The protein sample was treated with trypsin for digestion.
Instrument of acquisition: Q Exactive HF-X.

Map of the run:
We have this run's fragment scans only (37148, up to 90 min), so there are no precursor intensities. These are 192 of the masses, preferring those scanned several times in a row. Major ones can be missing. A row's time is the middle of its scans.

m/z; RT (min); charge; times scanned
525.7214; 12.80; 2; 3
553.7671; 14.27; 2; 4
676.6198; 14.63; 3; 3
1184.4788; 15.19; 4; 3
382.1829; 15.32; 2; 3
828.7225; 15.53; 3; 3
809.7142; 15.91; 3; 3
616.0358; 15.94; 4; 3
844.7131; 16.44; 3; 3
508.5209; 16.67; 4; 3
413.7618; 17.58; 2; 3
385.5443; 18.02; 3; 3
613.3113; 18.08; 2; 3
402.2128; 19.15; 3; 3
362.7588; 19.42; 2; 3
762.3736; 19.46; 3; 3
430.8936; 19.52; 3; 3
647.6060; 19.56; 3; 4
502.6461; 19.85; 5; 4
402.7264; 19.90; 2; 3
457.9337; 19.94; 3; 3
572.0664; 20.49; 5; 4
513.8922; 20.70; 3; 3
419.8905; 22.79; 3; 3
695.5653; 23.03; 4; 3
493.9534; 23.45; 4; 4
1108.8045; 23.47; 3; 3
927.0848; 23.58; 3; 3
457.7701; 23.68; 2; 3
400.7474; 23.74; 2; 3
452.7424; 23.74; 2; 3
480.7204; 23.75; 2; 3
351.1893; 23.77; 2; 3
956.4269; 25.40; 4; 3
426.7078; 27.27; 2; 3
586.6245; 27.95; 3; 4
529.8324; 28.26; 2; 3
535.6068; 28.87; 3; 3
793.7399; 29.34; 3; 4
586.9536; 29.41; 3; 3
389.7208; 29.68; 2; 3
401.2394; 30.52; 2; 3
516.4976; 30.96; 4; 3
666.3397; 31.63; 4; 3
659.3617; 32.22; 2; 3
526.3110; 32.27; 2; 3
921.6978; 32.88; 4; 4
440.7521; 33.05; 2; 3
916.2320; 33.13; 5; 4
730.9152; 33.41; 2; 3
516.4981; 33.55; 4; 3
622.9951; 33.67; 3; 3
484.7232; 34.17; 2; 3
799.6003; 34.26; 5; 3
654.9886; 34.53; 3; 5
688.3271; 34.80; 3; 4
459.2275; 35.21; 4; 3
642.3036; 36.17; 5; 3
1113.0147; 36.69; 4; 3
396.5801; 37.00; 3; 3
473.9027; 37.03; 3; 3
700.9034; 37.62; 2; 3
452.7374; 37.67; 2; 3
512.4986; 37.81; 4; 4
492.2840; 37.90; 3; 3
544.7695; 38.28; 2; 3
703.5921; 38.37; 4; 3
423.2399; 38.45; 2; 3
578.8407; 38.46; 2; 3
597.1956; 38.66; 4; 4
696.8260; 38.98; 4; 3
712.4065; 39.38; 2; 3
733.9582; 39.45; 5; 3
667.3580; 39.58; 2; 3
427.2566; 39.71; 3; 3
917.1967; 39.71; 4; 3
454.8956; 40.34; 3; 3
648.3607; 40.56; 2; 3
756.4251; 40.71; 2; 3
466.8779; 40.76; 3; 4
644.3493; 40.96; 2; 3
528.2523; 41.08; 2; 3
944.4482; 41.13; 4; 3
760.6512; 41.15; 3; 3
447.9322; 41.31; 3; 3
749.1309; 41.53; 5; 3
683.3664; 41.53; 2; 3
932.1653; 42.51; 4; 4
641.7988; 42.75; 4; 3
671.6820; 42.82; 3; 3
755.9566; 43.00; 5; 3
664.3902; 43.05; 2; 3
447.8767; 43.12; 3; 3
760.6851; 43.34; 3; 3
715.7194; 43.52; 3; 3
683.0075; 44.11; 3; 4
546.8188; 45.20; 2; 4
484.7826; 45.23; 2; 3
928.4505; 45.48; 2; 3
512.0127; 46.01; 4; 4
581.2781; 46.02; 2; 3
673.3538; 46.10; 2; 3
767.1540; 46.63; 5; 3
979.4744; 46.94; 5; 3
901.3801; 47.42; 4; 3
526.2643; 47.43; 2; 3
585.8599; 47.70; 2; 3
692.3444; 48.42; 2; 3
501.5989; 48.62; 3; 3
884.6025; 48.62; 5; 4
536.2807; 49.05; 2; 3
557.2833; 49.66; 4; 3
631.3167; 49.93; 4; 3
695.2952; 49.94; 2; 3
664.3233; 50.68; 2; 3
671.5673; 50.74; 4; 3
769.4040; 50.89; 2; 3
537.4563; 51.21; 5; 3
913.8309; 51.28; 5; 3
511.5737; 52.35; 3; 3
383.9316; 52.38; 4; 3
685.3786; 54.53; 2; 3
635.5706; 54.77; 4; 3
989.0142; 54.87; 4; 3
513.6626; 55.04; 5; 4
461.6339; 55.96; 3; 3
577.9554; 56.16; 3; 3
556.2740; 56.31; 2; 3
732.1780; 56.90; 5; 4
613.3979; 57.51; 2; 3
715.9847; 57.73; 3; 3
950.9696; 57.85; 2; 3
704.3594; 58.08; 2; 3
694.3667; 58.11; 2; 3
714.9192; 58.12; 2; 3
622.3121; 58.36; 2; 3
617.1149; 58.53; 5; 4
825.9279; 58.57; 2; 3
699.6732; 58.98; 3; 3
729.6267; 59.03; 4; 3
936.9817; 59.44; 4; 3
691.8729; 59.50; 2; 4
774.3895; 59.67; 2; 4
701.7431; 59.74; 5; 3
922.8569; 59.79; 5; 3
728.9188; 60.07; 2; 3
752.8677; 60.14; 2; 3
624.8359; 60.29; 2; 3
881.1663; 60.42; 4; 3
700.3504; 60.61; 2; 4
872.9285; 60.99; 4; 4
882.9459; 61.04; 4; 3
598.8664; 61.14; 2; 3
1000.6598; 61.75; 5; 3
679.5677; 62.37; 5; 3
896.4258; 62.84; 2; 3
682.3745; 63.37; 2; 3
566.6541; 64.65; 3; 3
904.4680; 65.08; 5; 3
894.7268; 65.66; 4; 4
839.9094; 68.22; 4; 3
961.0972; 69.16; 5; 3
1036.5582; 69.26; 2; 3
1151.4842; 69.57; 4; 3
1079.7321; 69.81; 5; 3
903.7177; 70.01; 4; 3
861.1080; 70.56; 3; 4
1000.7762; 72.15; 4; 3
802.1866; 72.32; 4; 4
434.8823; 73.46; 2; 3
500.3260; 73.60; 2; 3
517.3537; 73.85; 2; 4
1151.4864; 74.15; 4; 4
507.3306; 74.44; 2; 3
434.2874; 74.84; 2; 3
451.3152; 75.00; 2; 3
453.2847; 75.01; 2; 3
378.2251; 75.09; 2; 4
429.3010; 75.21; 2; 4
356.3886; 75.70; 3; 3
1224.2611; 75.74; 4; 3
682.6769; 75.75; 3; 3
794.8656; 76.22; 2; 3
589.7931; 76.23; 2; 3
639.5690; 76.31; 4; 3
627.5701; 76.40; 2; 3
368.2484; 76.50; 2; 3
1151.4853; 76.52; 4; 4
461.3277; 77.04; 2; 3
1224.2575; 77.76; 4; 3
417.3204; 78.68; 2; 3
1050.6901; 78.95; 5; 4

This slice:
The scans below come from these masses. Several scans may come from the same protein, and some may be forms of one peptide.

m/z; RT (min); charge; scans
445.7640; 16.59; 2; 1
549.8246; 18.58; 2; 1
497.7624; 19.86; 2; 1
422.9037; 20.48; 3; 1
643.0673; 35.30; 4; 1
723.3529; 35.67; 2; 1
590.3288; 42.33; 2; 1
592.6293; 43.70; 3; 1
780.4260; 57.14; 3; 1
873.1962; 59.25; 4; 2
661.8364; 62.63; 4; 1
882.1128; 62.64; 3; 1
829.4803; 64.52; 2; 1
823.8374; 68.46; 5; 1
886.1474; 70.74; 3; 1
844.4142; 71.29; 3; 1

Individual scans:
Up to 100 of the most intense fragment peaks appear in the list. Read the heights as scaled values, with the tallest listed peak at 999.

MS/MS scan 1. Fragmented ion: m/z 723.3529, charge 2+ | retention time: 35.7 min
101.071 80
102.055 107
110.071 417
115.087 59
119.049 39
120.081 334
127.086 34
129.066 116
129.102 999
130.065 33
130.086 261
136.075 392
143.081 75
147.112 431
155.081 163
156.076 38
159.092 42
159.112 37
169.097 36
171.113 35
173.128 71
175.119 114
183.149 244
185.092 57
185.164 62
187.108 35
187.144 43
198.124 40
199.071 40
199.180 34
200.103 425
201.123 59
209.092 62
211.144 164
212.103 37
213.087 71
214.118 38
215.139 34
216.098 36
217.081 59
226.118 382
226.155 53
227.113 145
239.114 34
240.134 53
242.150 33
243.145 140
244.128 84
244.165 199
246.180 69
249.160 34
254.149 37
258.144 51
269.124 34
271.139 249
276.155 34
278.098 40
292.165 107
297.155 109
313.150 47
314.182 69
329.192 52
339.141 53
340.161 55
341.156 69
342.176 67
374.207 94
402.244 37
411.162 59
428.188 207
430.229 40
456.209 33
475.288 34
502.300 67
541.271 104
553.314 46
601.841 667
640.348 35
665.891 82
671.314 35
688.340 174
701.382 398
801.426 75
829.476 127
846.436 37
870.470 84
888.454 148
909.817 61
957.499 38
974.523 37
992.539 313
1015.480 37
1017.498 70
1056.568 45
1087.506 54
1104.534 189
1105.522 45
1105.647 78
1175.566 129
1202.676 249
Candidate: AGAAASESLFISNHA
Match confidence: 0.99
Peaks accounted for: 227.11 -> y2, 341.16 -> y3, 428.19 -> y4, 541.27 -> y5, 688.34 -> y6, 801.43 -> y7, 888.45 -> y8, 1017.50 -> y9, 1104.53 -> y10, 1175.57 -> y11, 129.07 -> b2, 200.10 -> b3, 271.14 -> b4, 342.18 -> b5, 411.16 -> y4-NH3, 671.31 -> y6-NH3, 1087.51 -> y10-NH3, 101.07 -> a2, 243.15 -> a4, 314.18 -> a5, 214.12 -> int. AAA, 339.14 -> int. SNH, 102.06 -> immonium E, 110.07 -> immonium H, 120.08 -> immonium F

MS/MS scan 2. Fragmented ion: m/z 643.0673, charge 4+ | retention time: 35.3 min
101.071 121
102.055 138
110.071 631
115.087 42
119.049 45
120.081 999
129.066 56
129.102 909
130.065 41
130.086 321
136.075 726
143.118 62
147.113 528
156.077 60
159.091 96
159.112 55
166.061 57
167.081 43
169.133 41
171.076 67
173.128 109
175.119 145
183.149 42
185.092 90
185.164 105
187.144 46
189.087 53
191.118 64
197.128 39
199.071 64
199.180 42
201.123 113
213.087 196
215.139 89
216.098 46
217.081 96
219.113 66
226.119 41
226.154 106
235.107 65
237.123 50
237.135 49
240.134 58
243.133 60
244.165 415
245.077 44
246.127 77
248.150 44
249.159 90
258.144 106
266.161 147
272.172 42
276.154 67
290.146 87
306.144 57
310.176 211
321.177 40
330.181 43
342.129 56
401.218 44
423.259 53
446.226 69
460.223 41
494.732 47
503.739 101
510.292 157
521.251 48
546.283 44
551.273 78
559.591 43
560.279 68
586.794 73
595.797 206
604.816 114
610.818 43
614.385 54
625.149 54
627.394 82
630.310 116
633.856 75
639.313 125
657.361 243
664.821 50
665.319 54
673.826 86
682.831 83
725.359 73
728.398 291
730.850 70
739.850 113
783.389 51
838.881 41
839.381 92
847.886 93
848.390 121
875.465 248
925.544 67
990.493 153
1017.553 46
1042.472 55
Candidate: HKGTSVDGHSLASSNTDFAFSLYK
Match confidence: 0.90
Peaks accounted for: 147.11 -> y1, 310.18 -> y2, 423.26 -> y3, 510.29 -> y4, 657.36 -> y5, 728.40 -> y6, 875.47 -> y7, 990.49 -> y8, 266.16 -> b2, 725.36 -> b7, 460.22 -> b9^2, 503.74 -> b10^2, 560.28 -> b11^2, 595.80 -> b12^2, 639.31 -> b13^2, 682.83 -> b14^2, 739.85 -> b15^2, 847.89 -> b17^2, 129.10 -> y1-H2O, 130.09 -> y1-NH3, 248.15 -> b2-H2O, 494.73 -> b10-H2O^2, 551.27 -> b11-H2O^2, 586.79 -> b12-H2O^2, 630.31 -> b13-H2O^2, 673.83 -> b14-H2O^2, 730.85 -> b15-H2O^2, 838.88 -> b17-H2O^2, 839.38 -> b17-NH3^2, 171.08 -> int. TS-H2O, 173.13 -> int. SL-CO, 189.09 -> int. TS, 191.12 -> int. FA-CO, 199.07 -> int. TD-H2O, 201.12 -> int. SL, 216.10 -> int. NT, 217.08 -> int. TD, 219.11 -> int. FA, 235.11 -> int. FS, 306.14 -> int. AFS, 110.07 -> immonium H, 120.08 -> immonium F, 136.08 -> immonium Y, 848.39 -> b17^2 iso1

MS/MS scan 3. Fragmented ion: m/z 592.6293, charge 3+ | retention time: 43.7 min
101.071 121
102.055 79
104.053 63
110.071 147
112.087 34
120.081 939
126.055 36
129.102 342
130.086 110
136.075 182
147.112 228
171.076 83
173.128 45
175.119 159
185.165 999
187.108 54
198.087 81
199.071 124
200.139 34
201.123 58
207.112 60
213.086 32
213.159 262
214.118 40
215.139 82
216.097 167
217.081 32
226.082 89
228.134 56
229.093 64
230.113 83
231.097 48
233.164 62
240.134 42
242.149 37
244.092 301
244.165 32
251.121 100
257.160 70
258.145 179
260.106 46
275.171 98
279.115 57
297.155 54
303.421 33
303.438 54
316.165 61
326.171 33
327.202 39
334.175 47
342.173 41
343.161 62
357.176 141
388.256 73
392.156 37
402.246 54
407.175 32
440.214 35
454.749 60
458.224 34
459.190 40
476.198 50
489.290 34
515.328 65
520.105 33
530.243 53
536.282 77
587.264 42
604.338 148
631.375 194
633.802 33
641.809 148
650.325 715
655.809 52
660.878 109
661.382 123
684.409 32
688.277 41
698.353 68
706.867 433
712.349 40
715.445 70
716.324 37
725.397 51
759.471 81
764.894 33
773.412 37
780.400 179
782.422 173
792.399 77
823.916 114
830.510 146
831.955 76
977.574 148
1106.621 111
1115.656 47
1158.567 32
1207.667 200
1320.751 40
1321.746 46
Candidate: ESFLNNYVYEVSRR
Match confidence: 0.99
Peaks accounted for: 175.12 -> y1, 454.75 -> y7^2, 536.28 -> y8^2, 650.33 -> y10^2, 706.87 -> y11^2, 780.40 -> y12^2, 823.92 -> y13^2, 217.08 -> b2, 792.40 -> y6-NH3, 641.81 -> y10-NH3^2, 698.35 -> y11-NH3^2, 199.07 -> b2-H2O, 102.06 -> a1, 392.16 -> int. NNY, 112.09 -> immonium R-NH3, 120.08 -> immonium F, 136.08 -> immonium Y

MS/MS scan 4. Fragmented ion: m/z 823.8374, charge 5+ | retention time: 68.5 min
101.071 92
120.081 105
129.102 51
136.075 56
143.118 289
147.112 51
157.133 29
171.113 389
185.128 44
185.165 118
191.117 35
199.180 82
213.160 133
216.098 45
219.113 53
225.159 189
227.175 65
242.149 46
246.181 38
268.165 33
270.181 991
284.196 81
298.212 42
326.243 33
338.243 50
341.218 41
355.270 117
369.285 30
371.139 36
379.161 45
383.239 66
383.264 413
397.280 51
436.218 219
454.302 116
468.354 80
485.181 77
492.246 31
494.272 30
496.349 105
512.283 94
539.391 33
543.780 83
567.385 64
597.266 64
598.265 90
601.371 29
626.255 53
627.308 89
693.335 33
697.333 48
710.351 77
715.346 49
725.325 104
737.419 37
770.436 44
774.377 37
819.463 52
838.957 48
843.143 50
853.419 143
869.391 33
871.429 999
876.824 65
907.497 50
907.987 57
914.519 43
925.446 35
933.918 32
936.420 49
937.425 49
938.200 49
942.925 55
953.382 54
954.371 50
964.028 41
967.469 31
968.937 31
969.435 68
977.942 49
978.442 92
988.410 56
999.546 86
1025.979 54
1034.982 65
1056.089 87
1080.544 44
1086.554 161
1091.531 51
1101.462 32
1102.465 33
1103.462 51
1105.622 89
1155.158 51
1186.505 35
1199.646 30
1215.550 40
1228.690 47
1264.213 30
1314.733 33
Candidate: EMQGGLVGSDETVALTAFVVIALHHGLAVLPDKNSEQLR
Match confidence: 0.90
Peaks accounted for: 1086.55 -> y9, 543.78 -> y9^2, 1199.65 -> y10, 838.96 -> y15^2, 964.03 -> y17^2, 999.55 -> y18^2, 1056.09 -> y19^2, 1105.62 -> y20^2, 737.42 -> y20^3, 1155.16 -> y21^2, 1228.69 -> y22^2, 819.46 -> y22^3, 1264.21 -> y23^2, 843.14 -> y23^3, 1314.73 -> y24^2, 876.82 -> y24^3, 914.52 -> y25^3, 938.20 -> y26^3, 715.35 -> b7, 1103.46 -> b11, 371.14 -> b3-H2O, 485.18 -> b5-H2O, 598.27 -> b6-H2O, 697.33 -> b7-H2O, 1186.51 -> b12-H2O, 101.07 -> immonium Q, 120.08 -> immonium F

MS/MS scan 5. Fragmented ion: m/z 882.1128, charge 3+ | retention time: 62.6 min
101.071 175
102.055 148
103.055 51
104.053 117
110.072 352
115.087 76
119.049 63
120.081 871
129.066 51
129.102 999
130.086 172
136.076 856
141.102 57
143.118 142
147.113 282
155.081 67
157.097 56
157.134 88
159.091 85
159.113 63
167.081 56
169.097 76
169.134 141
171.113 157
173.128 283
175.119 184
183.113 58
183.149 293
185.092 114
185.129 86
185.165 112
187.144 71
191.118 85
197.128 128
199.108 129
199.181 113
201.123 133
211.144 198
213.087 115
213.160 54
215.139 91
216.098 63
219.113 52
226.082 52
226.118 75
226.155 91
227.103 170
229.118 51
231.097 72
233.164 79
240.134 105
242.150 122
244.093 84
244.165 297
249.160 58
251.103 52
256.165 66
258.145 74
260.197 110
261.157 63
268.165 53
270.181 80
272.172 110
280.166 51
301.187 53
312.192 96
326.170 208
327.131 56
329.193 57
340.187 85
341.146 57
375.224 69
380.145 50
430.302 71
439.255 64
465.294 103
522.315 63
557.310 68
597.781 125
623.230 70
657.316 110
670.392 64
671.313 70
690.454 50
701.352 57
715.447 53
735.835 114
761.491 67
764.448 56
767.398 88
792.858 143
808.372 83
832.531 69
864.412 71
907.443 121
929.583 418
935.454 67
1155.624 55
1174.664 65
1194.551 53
Candidate: IQYHEHVTEGFENMPAAFIGLLK
Match confidence: 0.99
Peaks accounted for: 147.11 -> y1, 260.20 -> y2, 187.14 -> y3^2, 430.30 -> y4, 690.45 -> y6, 761.49 -> y7, 832.53 -> y8, 929.58 -> y9, 465.29 -> y9^2, 1174.66 -> y11, 242.15 -> b2, 671.31 -> b5, 808.37 -> b6, 907.44 -> b7, 1194.55 -> b10, 597.78 -> b10^2, 735.84 -> b12^2, 792.86 -> b13^2, 129.10 -> y1-H2O, 130.09 -> y1-NH3, 240.13 -> int. PAA, 557.31 -> int. PAAFIG, 101.07 -> immonium Q, 102.06 -> immonium E, 104.05 -> immonium M, 110.07 -> immonium H, 120.08 -> immonium F, 136.08 -> immonium Y

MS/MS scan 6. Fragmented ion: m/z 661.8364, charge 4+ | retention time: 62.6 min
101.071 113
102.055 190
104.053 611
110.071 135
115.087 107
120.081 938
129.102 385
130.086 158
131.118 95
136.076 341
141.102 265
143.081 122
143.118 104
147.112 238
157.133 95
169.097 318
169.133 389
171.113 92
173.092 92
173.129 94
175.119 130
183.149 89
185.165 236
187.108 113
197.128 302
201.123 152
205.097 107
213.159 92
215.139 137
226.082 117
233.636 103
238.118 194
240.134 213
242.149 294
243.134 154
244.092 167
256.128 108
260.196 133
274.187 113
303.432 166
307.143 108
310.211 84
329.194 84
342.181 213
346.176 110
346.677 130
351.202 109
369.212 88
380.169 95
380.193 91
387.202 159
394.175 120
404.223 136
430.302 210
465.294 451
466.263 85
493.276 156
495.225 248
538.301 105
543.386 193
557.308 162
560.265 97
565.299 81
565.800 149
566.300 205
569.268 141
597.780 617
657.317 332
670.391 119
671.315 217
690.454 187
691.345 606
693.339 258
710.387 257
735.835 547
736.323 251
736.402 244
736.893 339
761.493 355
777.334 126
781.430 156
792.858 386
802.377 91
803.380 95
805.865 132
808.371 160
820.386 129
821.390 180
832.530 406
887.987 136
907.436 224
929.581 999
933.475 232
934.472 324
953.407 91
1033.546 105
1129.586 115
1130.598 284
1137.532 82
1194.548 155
The same neutral mass as scan 5, at another charge and at about the same time. The peaks in common include that scan's y1, y2, y4, y6, y7, y8, y9 and y9^2.
Candidate: IQYHEHVTEGFENMPAAFIGLLK
Match confidence: 0.99
Peaks accounted for: 147.11 -> y1, 260.20 -> y2, 430.30 -> y4, 543.39 -> y5, 690.45 -> y6, 761.49 -> y7, 832.53 -> y8, 929.58 -> y9, 465.29 -> y9^2, 242.15 -> b2, 671.32 -> b5, 808.37 -> b6, 907.44 -> b7, 1137.53 -> b9, 569.27 -> b9^2, 1194.55 -> b10, 597.78 -> b10^2, 735.84 -> b12^2, 792.86 -> b13^2, 129.10 -> y1-H2O, 130.09 -> y1-NH3, 387.20 -> b3-H2O, 560.27 -> b9-H2O^2, 141.10 -> int. PA-CO, 143.12 -> int. IG-CO, 169.10 -> int. PA, 171.11 -> int. IG, 173.13 -> int. VT-CO, 201.12 -> int. VT, 205.10 -> int. GF, 226.08 -> int. EN-H2O, 244.09 -> int. EN, 557.31 -> int. PAAFIG, 101.07 -> immonium Q, 102.06 -> immonium E, 104.05 -> immonium M, 110.07 -> immonium H, 120.08 -> immonium F, 136.08 -> immonium Y
Further peaks fit a co-eluting peptide: AAPASIPPFPVLEPVTSC[Carbamidomethyl]K, 3+, precursor 661.02. Ions: 143.08 -> b2, 240.13 -> b3, 307.14 -> y2, 394.18 -> y3, 495.23 -> y4, 691.35 -> y6, 820.39 -> y7, 933.48 -> y8, 1129.59 -> y10

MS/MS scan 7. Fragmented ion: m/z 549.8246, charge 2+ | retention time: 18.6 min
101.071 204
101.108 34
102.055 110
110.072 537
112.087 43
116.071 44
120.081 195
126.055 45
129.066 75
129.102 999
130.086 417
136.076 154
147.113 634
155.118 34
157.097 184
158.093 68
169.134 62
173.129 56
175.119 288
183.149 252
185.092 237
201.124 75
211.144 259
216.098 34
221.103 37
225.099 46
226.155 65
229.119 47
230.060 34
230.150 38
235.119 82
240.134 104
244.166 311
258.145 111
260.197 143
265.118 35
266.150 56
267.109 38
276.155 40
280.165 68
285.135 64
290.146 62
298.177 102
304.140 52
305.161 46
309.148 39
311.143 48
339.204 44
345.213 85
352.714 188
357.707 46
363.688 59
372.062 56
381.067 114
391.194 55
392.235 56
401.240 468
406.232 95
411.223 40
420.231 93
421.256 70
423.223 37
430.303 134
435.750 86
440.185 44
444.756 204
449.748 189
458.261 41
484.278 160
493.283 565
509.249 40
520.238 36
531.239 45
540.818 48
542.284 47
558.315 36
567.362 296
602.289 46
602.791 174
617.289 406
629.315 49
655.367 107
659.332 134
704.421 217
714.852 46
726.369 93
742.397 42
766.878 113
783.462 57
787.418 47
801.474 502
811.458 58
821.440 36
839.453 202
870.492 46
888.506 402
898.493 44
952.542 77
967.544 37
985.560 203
Candidate: LPSPHHGLLK
Match confidence: 0.99
Peaks accounted for: 147.11 -> y1, 260.20 -> y2, 430.30 -> y4, 567.36 -> y5, 704.42 -> y6, 352.71 -> y6^2, 801.47 -> y7, 401.24 -> y7^2, 888.51 -> y8, 444.76 -> y8^2, 985.56 -> y9, 493.28 -> y9^2, 211.14 -> b2, 298.18 -> b3, 726.37 -> b7, 363.69 -> b7^2, 839.45 -> b8, 420.23 -> b8^2, 952.54 -> b9, 129.10 -> y1-H2O, 130.09 -> y1-NH3, 870.49 -> y8-H2O, 435.75 -> y8-H2O^2, 967.54 -> y9-H2O, 484.28 -> y9-H2O^2, 280.17 -> b3-H2O, 821.44 -> b8-H2O, 411.22 -> b8-H2O^2, 183.15 -> a2, 811.46 -> a8, 540.82 -> p-H2O^2, 157.10 -> int. PS-CO, 185.09 -> int. PS, 235.12 -> int. PH, 421.26 -> int. HGLL, 542.28 -> int. PHHGL, 655.37 -> int. PHHGLL, 101.11 -> immonium K, 110.07 -> immonium H

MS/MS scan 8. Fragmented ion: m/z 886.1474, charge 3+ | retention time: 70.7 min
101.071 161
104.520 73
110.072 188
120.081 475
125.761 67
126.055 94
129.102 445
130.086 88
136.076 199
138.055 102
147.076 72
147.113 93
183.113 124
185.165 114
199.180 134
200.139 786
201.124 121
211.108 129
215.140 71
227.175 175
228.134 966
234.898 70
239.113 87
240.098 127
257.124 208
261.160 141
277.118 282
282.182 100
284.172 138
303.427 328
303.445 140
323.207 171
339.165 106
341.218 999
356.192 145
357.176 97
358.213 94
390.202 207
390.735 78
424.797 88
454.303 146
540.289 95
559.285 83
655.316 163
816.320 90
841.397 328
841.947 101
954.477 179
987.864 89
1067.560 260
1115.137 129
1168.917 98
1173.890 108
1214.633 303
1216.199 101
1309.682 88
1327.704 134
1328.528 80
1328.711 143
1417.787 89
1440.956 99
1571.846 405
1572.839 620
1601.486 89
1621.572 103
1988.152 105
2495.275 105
Candidate: NLLLFEVQQPFLFLLWDQQHK
Match confidence: 0.99
Peaks accounted for: 147.11 -> y1, 284.17 -> y2, 540.29 -> y4, 655.32 -> y5, 841.40 -> y6, 954.48 -> y7, 1067.56 -> y8, 1214.63 -> y9, 1327.70 -> y10, 1571.85 -> y12, 228.13 -> b2, 341.22 -> b3, 454.30 -> b4, 129.10 -> y1-H2O, 130.09 -> y1-NH3, 211.11 -> b2-NH3, 323.21 -> b3-H2O, 1572.84 -> b13-NH3, 200.14 -> a2, 1328.71 -> p^2, 199.18 -> int. LL-CO, 227.18 -> int. LL, 257.12 -> int. QQ, 261.16 -> int. LF, 277.12 -> int. FE, 339.17 -> int. EVQ-H2O, 356.19 -> int. VQQ, 357.18 -> int. EVQ, 358.21 -> int. PFL, 390.20 -> int. LFE, 101.07 -> immonium Q, 110.07 -> immonium H, 120.08 -> immonium F

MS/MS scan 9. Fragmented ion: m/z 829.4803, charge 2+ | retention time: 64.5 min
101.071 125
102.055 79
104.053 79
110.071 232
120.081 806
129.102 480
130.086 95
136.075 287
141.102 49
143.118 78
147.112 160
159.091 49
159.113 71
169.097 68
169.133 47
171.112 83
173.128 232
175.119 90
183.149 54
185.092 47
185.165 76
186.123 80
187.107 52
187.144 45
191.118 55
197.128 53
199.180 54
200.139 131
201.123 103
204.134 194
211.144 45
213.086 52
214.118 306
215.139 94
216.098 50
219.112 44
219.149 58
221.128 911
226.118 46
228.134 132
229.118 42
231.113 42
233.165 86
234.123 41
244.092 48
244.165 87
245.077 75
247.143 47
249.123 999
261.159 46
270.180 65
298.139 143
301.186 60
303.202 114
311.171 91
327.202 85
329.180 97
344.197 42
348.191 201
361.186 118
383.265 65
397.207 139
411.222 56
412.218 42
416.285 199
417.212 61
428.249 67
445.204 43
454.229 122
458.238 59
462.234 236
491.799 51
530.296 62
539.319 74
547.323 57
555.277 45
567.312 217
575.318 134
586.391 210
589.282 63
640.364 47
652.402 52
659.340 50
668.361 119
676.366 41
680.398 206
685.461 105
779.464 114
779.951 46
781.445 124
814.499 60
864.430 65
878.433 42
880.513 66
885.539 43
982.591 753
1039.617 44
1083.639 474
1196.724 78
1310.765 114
Candidate: TFVNITPAEVGILVGK
Match confidence: 0.99
Peaks accounted for: 147.11 -> y1, 204.13 -> y2, 303.20 -> y3, 416.29 -> y4, 586.39 -> y6, 685.46 -> y7, 814.50 -> y8, 885.54 -> y9, 982.59 -> y10, 491.80 -> y10^2, 1083.64 -> y11, 1196.72 -> y12, 1310.77 -> y13, 249.12 -> b2, 348.19 -> b3, 462.23 -> b4, 575.32 -> b5, 676.37 -> b6, 129.10 -> y1-H2O, 130.09 -> y1-NH3, 186.12 -> y2-H2O, 187.11 -> y2-NH3, 231.11 -> b2-H2O, 445.20 -> b4-NH3, 659.34 -> b6-NH3, 221.13 -> a2, 547.32 -> a5, 141.10 -> int. PA-CO, 143.12 -> int. GI-CO, 169.10 -> int. PA, 171.11 -> int. GI, 187.14 -> int. IT-CO, 197.13 -> int. IT-H2O, 200.14 -> int. NI-CO, 201.12 -> int. EV-CO, 214.12 -> int. VN, 215.14 -> int. IT, 219.15 -> int. FV-CO, 228.13 -> int. NI, 229.12 -> int. EV, 247.14 -> int. FV, 270.18 -> int. VGI, 298.14 -> int. PAE, 311.17 -> int. NIT-H2O, 327.20 -> int. VNI, 329.18 -> int. NIT, 361.19 -> int. FVN, 383.27 -> int. VGIL, 397.21 -> int. PAEV, 428.25 -> int. VNIT, 454.23 -> int. PAEVG, 567.31 -> int. PAEVGI, 102.06 -> immonium E, 120.08 -> immonium F

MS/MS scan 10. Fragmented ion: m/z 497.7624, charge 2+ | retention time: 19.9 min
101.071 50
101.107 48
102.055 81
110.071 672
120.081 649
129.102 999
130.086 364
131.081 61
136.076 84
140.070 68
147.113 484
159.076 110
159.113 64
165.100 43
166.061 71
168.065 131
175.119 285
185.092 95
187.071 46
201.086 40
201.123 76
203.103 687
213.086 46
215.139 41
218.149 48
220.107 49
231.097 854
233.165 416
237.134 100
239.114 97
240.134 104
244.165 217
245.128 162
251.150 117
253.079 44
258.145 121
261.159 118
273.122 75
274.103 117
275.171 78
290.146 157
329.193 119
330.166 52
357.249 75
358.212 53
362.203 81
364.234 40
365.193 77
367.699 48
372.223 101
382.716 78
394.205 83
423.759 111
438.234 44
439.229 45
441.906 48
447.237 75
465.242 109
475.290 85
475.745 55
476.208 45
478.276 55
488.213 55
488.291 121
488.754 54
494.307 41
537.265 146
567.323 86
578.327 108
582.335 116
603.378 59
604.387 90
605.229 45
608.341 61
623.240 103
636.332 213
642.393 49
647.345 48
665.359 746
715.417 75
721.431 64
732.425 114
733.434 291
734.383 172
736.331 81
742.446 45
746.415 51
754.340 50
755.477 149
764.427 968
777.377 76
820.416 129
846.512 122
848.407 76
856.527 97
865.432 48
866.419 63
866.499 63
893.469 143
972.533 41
Candidate: TGDIYAVQK
Match confidence: 0.90
Peaks accounted for: 147.11 -> y1, 275.17 -> y2, 608.34 -> y5, 721.43 -> y6, 893.47 -> y8, 447.24 -> y8^2, 159.08 -> b2, 274.10 -> b3, 848.41 -> b8, 129.10 -> y1-H2O, 130.09 -> y1-NH3, 258.15 -> y2-NH3, 438.23 -> y8-H2O^2, 131.08 -> a2, 820.42 -> a8, 488.75 -> p-H2O^2, 101.07 -> immonium Q, 101.11 -> immonium K, 136.08 -> immonium Y

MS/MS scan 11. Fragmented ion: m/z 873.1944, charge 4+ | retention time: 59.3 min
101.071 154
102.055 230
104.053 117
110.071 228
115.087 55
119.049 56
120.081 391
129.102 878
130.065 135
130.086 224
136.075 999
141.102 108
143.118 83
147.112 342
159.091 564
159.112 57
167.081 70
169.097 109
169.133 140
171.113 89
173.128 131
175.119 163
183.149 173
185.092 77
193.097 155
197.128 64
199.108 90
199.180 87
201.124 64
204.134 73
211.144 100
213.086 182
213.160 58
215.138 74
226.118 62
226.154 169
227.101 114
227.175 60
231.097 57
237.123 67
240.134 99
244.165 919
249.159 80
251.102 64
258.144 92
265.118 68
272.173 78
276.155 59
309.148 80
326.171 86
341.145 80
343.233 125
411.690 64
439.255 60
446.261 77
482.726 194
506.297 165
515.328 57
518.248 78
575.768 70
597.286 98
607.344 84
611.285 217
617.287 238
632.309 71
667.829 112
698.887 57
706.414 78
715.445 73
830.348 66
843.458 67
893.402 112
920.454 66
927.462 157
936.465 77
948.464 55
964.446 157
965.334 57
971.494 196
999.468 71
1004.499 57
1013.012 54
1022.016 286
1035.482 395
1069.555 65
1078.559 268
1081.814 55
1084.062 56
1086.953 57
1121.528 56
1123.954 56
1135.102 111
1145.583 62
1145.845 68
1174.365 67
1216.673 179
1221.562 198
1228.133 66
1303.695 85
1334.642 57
Candidate: APATEAGHSAAAWLLTAQGSGTHSPLYHFLLEGK
Match confidence: 0.99
Peaks accounted for: 147.11 -> y1, 204.13 -> y2, 446.26 -> y4, 706.41 -> y6, 1216.67 -> y10, 1303.70 -> y11, 971.49 -> y18^2, 1022.02 -> y19^2, 1078.56 -> y20^2, 1135.10 -> y21^2, 1228.13 -> y22^2, 169.10 -> b2, 240.13 -> b3, 411.69 -> b9^2, 893.40 -> b10, 964.45 -> b11, 482.73 -> b11^2, 1035.48 -> b12, 518.25 -> b12^2, 1221.56 -> b13, 611.29 -> b13^2, 1334.64 -> b14, 667.83 -> b14^2, 129.10 -> y1-H2O, 130.09 -> y1-NH3, 927.46 -> y17-NH3^2, 1013.01 -> y19-H2O^2, 1069.56 -> y20-H2O^2, 141.10 -> a2, 167.08 -> int. SP-H2O, 183.15 -> int. PL-CO, 185.09 -> int. SP, 197.13 -> int. LT-H2O, 199.18 -> int. LL-CO, 211.14 -> int. PL, 213.09 -> int. TE-H2O, 215.14 -> int. LT, 227.18 -> int. LL, 231.10 -> int. TE, 101.07 -> immonium Q, 102.06 -> immonium E, 110.07 -> immonium H, 120.08 -> immonium F, 136.08 -> immonium Y, 159.09 -> immonium W

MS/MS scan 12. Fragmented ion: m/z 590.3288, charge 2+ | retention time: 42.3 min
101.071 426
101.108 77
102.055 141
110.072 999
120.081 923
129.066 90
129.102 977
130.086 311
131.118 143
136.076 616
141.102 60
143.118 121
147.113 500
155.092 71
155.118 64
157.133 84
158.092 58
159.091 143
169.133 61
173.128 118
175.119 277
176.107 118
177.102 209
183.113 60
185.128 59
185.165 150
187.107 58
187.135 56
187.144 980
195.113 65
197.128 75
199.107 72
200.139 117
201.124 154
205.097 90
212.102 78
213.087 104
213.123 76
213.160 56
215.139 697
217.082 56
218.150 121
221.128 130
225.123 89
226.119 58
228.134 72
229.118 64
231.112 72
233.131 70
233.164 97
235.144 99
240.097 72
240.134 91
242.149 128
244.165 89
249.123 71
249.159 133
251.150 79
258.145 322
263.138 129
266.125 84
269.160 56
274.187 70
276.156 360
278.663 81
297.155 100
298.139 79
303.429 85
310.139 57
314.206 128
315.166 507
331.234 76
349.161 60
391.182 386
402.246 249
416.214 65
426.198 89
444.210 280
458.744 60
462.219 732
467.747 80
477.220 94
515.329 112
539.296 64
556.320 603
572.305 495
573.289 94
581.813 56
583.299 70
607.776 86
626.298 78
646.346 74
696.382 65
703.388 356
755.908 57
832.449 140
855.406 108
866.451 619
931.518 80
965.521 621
Candidate: TIVYFPVQGR
Match confidence: 0.99
Peaks accounted for: 175.12 -> y1, 556.32 -> y5, 278.66 -> y5^2, 703.39 -> y6, 866.45 -> y7, 965.52 -> y8, 215.14 -> b2, 314.21 -> b3, 158.09 -> y1-NH3, 539.30 -> y5-NH3, 197.13 -> b2-H2O, 187.14 -> a2, 581.81 -> p-NH3^2, 101.07 -> immonium Q, 120.08 -> immonium F, 136.08 -> immonium Y

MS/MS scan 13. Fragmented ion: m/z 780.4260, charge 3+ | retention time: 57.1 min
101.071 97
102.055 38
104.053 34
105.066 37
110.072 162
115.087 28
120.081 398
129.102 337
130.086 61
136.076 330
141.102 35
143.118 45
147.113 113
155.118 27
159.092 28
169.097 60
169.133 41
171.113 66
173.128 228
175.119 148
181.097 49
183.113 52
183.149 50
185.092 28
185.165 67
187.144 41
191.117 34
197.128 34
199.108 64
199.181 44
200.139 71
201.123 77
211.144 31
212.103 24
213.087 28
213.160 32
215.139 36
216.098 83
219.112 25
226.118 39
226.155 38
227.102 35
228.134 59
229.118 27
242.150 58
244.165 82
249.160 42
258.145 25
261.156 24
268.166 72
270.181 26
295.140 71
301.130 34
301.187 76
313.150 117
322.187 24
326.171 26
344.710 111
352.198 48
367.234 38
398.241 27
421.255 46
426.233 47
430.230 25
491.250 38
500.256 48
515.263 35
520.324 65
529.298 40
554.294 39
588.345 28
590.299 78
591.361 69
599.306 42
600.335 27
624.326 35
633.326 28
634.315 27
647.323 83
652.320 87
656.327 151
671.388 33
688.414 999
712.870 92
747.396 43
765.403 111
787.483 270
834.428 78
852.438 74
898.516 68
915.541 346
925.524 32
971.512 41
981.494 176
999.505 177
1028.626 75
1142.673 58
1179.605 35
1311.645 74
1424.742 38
Candidate: ITHYHLSFPTNIQVPAVVFR
Match confidence: 0.99
Peaks accounted for: 175.12 -> y1, 322.19 -> y2, 421.26 -> y3, 520.32 -> y4, 591.36 -> y5, 688.41 -> y6, 344.71 -> y6^2, 787.48 -> y7, 915.54 -> y8, 1028.63 -> y9, 1142.67 -> y10, 215.14 -> b2, 352.20 -> b3, 515.26 -> b4, 652.32 -> b5, 765.40 -> b6, 852.44 -> b7, 999.51 -> b8, 500.26 -> b8^2, 599.31 -> b10^2, 1311.65 -> b11, 656.33 -> b11^2, 1424.74 -> b12, 712.87 -> b12^2, 671.39 -> y6-NH3, 898.52 -> y8-NH3, 197.13 -> b2-H2O, 634.32 -> b5-H2O, 747.40 -> b6-H2O, 834.43 -> b7-H2O, 981.49 -> b8-H2O, 491.25 -> b8-H2O^2, 1179.61 -> b10-H2O, 590.30 -> b10-H2O^2, 647.32 -> b11-H2O^2, 187.14 -> a2, 624.33 -> a5, 971.51 -> a8, 141.10 -> int. PA-CO, 143.12 -> int. AV-CO, 169.10 -> int. PA, 171.11 -> int. AV, 173.13 -> int. LS-CO, 181.10 -> int. PT-H2O, 183.11 -> int. LS-H2O, 199.11 -> int. PT, 200.14 -> int. NI-CO, 201.12 -> int. LS, 216.10 -> int. TN, 228.13 -> int. NI, 242.15 -> int. IQ, 268.17 -> int. VPA, 270.18 -> int. AVV, 295.14 -> int. PTN-H2O, 301.13 -> int. HY, 313.15 -> int. PTN, 367.23 -> int. VPAV, 426.23 -> int. PTNI, 554.29 -> int. PTNIQ, 101.07 -> immonium Q, 110.07 -> immonium H, 120.08 -> immonium F, 136.08 -> immonium Y

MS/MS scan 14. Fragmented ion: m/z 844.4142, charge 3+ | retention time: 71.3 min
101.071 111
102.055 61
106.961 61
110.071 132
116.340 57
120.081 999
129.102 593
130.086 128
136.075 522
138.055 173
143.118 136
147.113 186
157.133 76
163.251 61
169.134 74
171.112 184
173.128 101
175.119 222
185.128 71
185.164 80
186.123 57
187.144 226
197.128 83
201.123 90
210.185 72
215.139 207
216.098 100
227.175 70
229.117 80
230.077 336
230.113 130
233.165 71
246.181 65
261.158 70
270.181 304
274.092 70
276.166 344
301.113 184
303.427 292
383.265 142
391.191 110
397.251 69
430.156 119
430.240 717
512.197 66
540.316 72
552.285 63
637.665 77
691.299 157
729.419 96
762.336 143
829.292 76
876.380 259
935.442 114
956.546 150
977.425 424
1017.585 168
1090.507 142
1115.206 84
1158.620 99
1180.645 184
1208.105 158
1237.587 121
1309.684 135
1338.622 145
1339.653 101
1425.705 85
Candidate: DNAEVFYLAGLTFLTNANADDTR
Match confidence: 0.90
Peaks accounted for: 175.12 -> y1, 276.17 -> y2, 391.19 -> y3, 691.30 -> y6, 762.34 -> y7, 876.38 -> y8, 977.43 -> y9, 1090.51 -> y10, 1237.59 -> y11, 1338.62 -> y12, 230.08 -> b2, 301.11 -> b3, 430.16 -> b4, 512.20 -> b5-NH3, 102.06 -> immonium E, 120.08 -> immonium F, 136.08 -> immonium Y

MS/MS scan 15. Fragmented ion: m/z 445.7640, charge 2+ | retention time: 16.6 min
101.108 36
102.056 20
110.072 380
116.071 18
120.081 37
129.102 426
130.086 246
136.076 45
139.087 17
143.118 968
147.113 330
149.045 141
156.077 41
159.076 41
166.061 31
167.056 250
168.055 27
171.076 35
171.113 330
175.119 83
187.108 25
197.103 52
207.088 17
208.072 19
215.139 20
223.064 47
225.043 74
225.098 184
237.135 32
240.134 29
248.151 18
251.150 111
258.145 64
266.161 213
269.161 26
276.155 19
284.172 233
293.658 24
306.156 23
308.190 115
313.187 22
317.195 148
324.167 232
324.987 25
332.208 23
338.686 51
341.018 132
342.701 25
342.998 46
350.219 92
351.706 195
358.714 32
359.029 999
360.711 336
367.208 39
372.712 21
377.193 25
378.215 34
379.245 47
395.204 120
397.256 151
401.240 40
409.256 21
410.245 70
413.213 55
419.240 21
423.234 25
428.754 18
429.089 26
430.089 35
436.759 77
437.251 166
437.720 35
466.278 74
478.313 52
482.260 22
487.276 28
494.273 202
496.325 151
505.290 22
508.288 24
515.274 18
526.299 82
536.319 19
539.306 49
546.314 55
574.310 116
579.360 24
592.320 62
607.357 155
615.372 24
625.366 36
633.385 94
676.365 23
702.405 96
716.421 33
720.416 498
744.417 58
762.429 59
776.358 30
Candidate: AVSHVIHK
Match confidence: 0.99
Peaks accounted for: 147.11 -> y1, 284.17 -> y2, 397.26 -> y3, 496.33 -> y4, 633.39 -> y5, 317.20 -> y5^2, 720.42 -> y6, 360.71 -> y6^2, 410.25 -> y7^2, 171.11 -> b2, 258.15 -> b3, 395.20 -> b4, 494.27 -> b5, 607.36 -> b6, 744.42 -> b7, 372.71 -> b7^2, 129.10 -> y1-H2O, 130.09 -> y1-NH3, 266.16 -> y2-H2O, 379.25 -> y3-H2O, 478.31 -> y4-H2O, 702.41 -> y6-H2O, 351.71 -> y6-H2O^2, 401.24 -> y7-H2O^2, 240.13 -> b3-H2O, 377.19 -> b4-H2O, 143.12 -> a2, 367.21 -> a4, 466.28 -> a5, 579.36 -> a6, 716.42 -> a7, 436.76 -> p-H2O^2, 437.25 -> p-NH3^2, 187.11 -> int. VS, 197.10 -> int. SH-CO, 207.09 -> int. SH-H2O, 225.10 -> int. SH, 237.14 -> int. HV, 251.15 -> int. IH, 306.16 -> int. VSH-H2O, 324.17 -> int. VSH, 350.22 -> int. HVI, 423.23 -> int. VSHV, 487.28 -> int. HVIH, 101.11 -> immonium K, 110.07 -> immonium H

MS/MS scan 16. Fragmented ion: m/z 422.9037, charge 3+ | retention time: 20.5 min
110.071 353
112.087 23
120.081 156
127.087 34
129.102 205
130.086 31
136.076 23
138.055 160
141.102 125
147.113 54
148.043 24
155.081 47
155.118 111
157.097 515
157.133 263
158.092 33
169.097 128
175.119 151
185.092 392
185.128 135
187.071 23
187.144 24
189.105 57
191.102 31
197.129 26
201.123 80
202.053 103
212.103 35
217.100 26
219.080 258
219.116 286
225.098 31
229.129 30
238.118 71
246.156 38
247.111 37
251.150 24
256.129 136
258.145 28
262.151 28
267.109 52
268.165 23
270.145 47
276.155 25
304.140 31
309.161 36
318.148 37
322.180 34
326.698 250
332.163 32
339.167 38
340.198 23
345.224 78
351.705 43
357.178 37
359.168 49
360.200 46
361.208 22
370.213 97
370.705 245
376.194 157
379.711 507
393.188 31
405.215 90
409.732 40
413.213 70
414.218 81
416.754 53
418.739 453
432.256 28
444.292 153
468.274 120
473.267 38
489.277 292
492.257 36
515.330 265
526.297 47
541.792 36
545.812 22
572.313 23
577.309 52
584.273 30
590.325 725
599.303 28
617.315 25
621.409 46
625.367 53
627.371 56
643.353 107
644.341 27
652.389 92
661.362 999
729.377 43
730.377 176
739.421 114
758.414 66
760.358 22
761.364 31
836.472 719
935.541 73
Candidate: LAM[Oxidation]VPSHAVVAR
Match confidence: 0.99
Peaks accounted for: 175.12 -> y1, 246.16 -> y2, 345.22 -> y3, 444.29 -> y4, 515.33 -> y5, 652.39 -> y6, 326.70 -> y6^2, 739.42 -> y7, 370.21 -> y7^2, 836.47 -> y8, 418.74 -> y8^2, 935.54 -> y9, 468.27 -> y9^2, 541.79 -> y10^2, 577.31 -> y11^2, 185.13 -> b2, 332.16 -> b3, 158.09 -> y1-NH3, 229.13 -> y2-NH3, 361.21 -> y7-H2O^2, 409.73 -> y8-H2O^2, 268.17 -> b3-CH4SO, 157.13 -> a2, 318.15 -> int. AM[Oxidation]V, 393.19 -> int. PSHA, 492.26 -> int. PSHAV, 110.07 -> immonium H, 112.09 -> immonium R-NH3

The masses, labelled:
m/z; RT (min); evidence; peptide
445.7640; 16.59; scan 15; AVSHVIHK
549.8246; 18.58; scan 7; LPSPHHGLLK
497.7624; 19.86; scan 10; TGDIYAVQK
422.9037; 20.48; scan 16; LAM[Oxidation]VPSHAVVAR
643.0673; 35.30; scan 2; HKGTSVDGHSLASSNTDFAFSLYK
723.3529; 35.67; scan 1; AGAAASESLFISNHA
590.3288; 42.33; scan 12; TIVYFPVQGR
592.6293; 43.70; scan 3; ESFLNNYVYEVSRR
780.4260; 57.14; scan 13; ITHYHLSFPTNIQVPAVVFR
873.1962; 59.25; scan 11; APATEAGHSAAAWLLTAQGSGTHSPLYHFLLEGK
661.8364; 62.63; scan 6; IQYHEHVTEGFENMPAAFIGLLK
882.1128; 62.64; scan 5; IQYHEHVTEGFENMPAAFIGLLK
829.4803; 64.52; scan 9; TFVNITPAEVGILVGK
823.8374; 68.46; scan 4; EMQGGLVGSDETVALTAFVVIALHHGLAVLPDKNSEQLR
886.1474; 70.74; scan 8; NLLLFEVQQPFLFLLWDQQHK
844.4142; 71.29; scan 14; DNAEVFYLAGLTFLTNANADDTR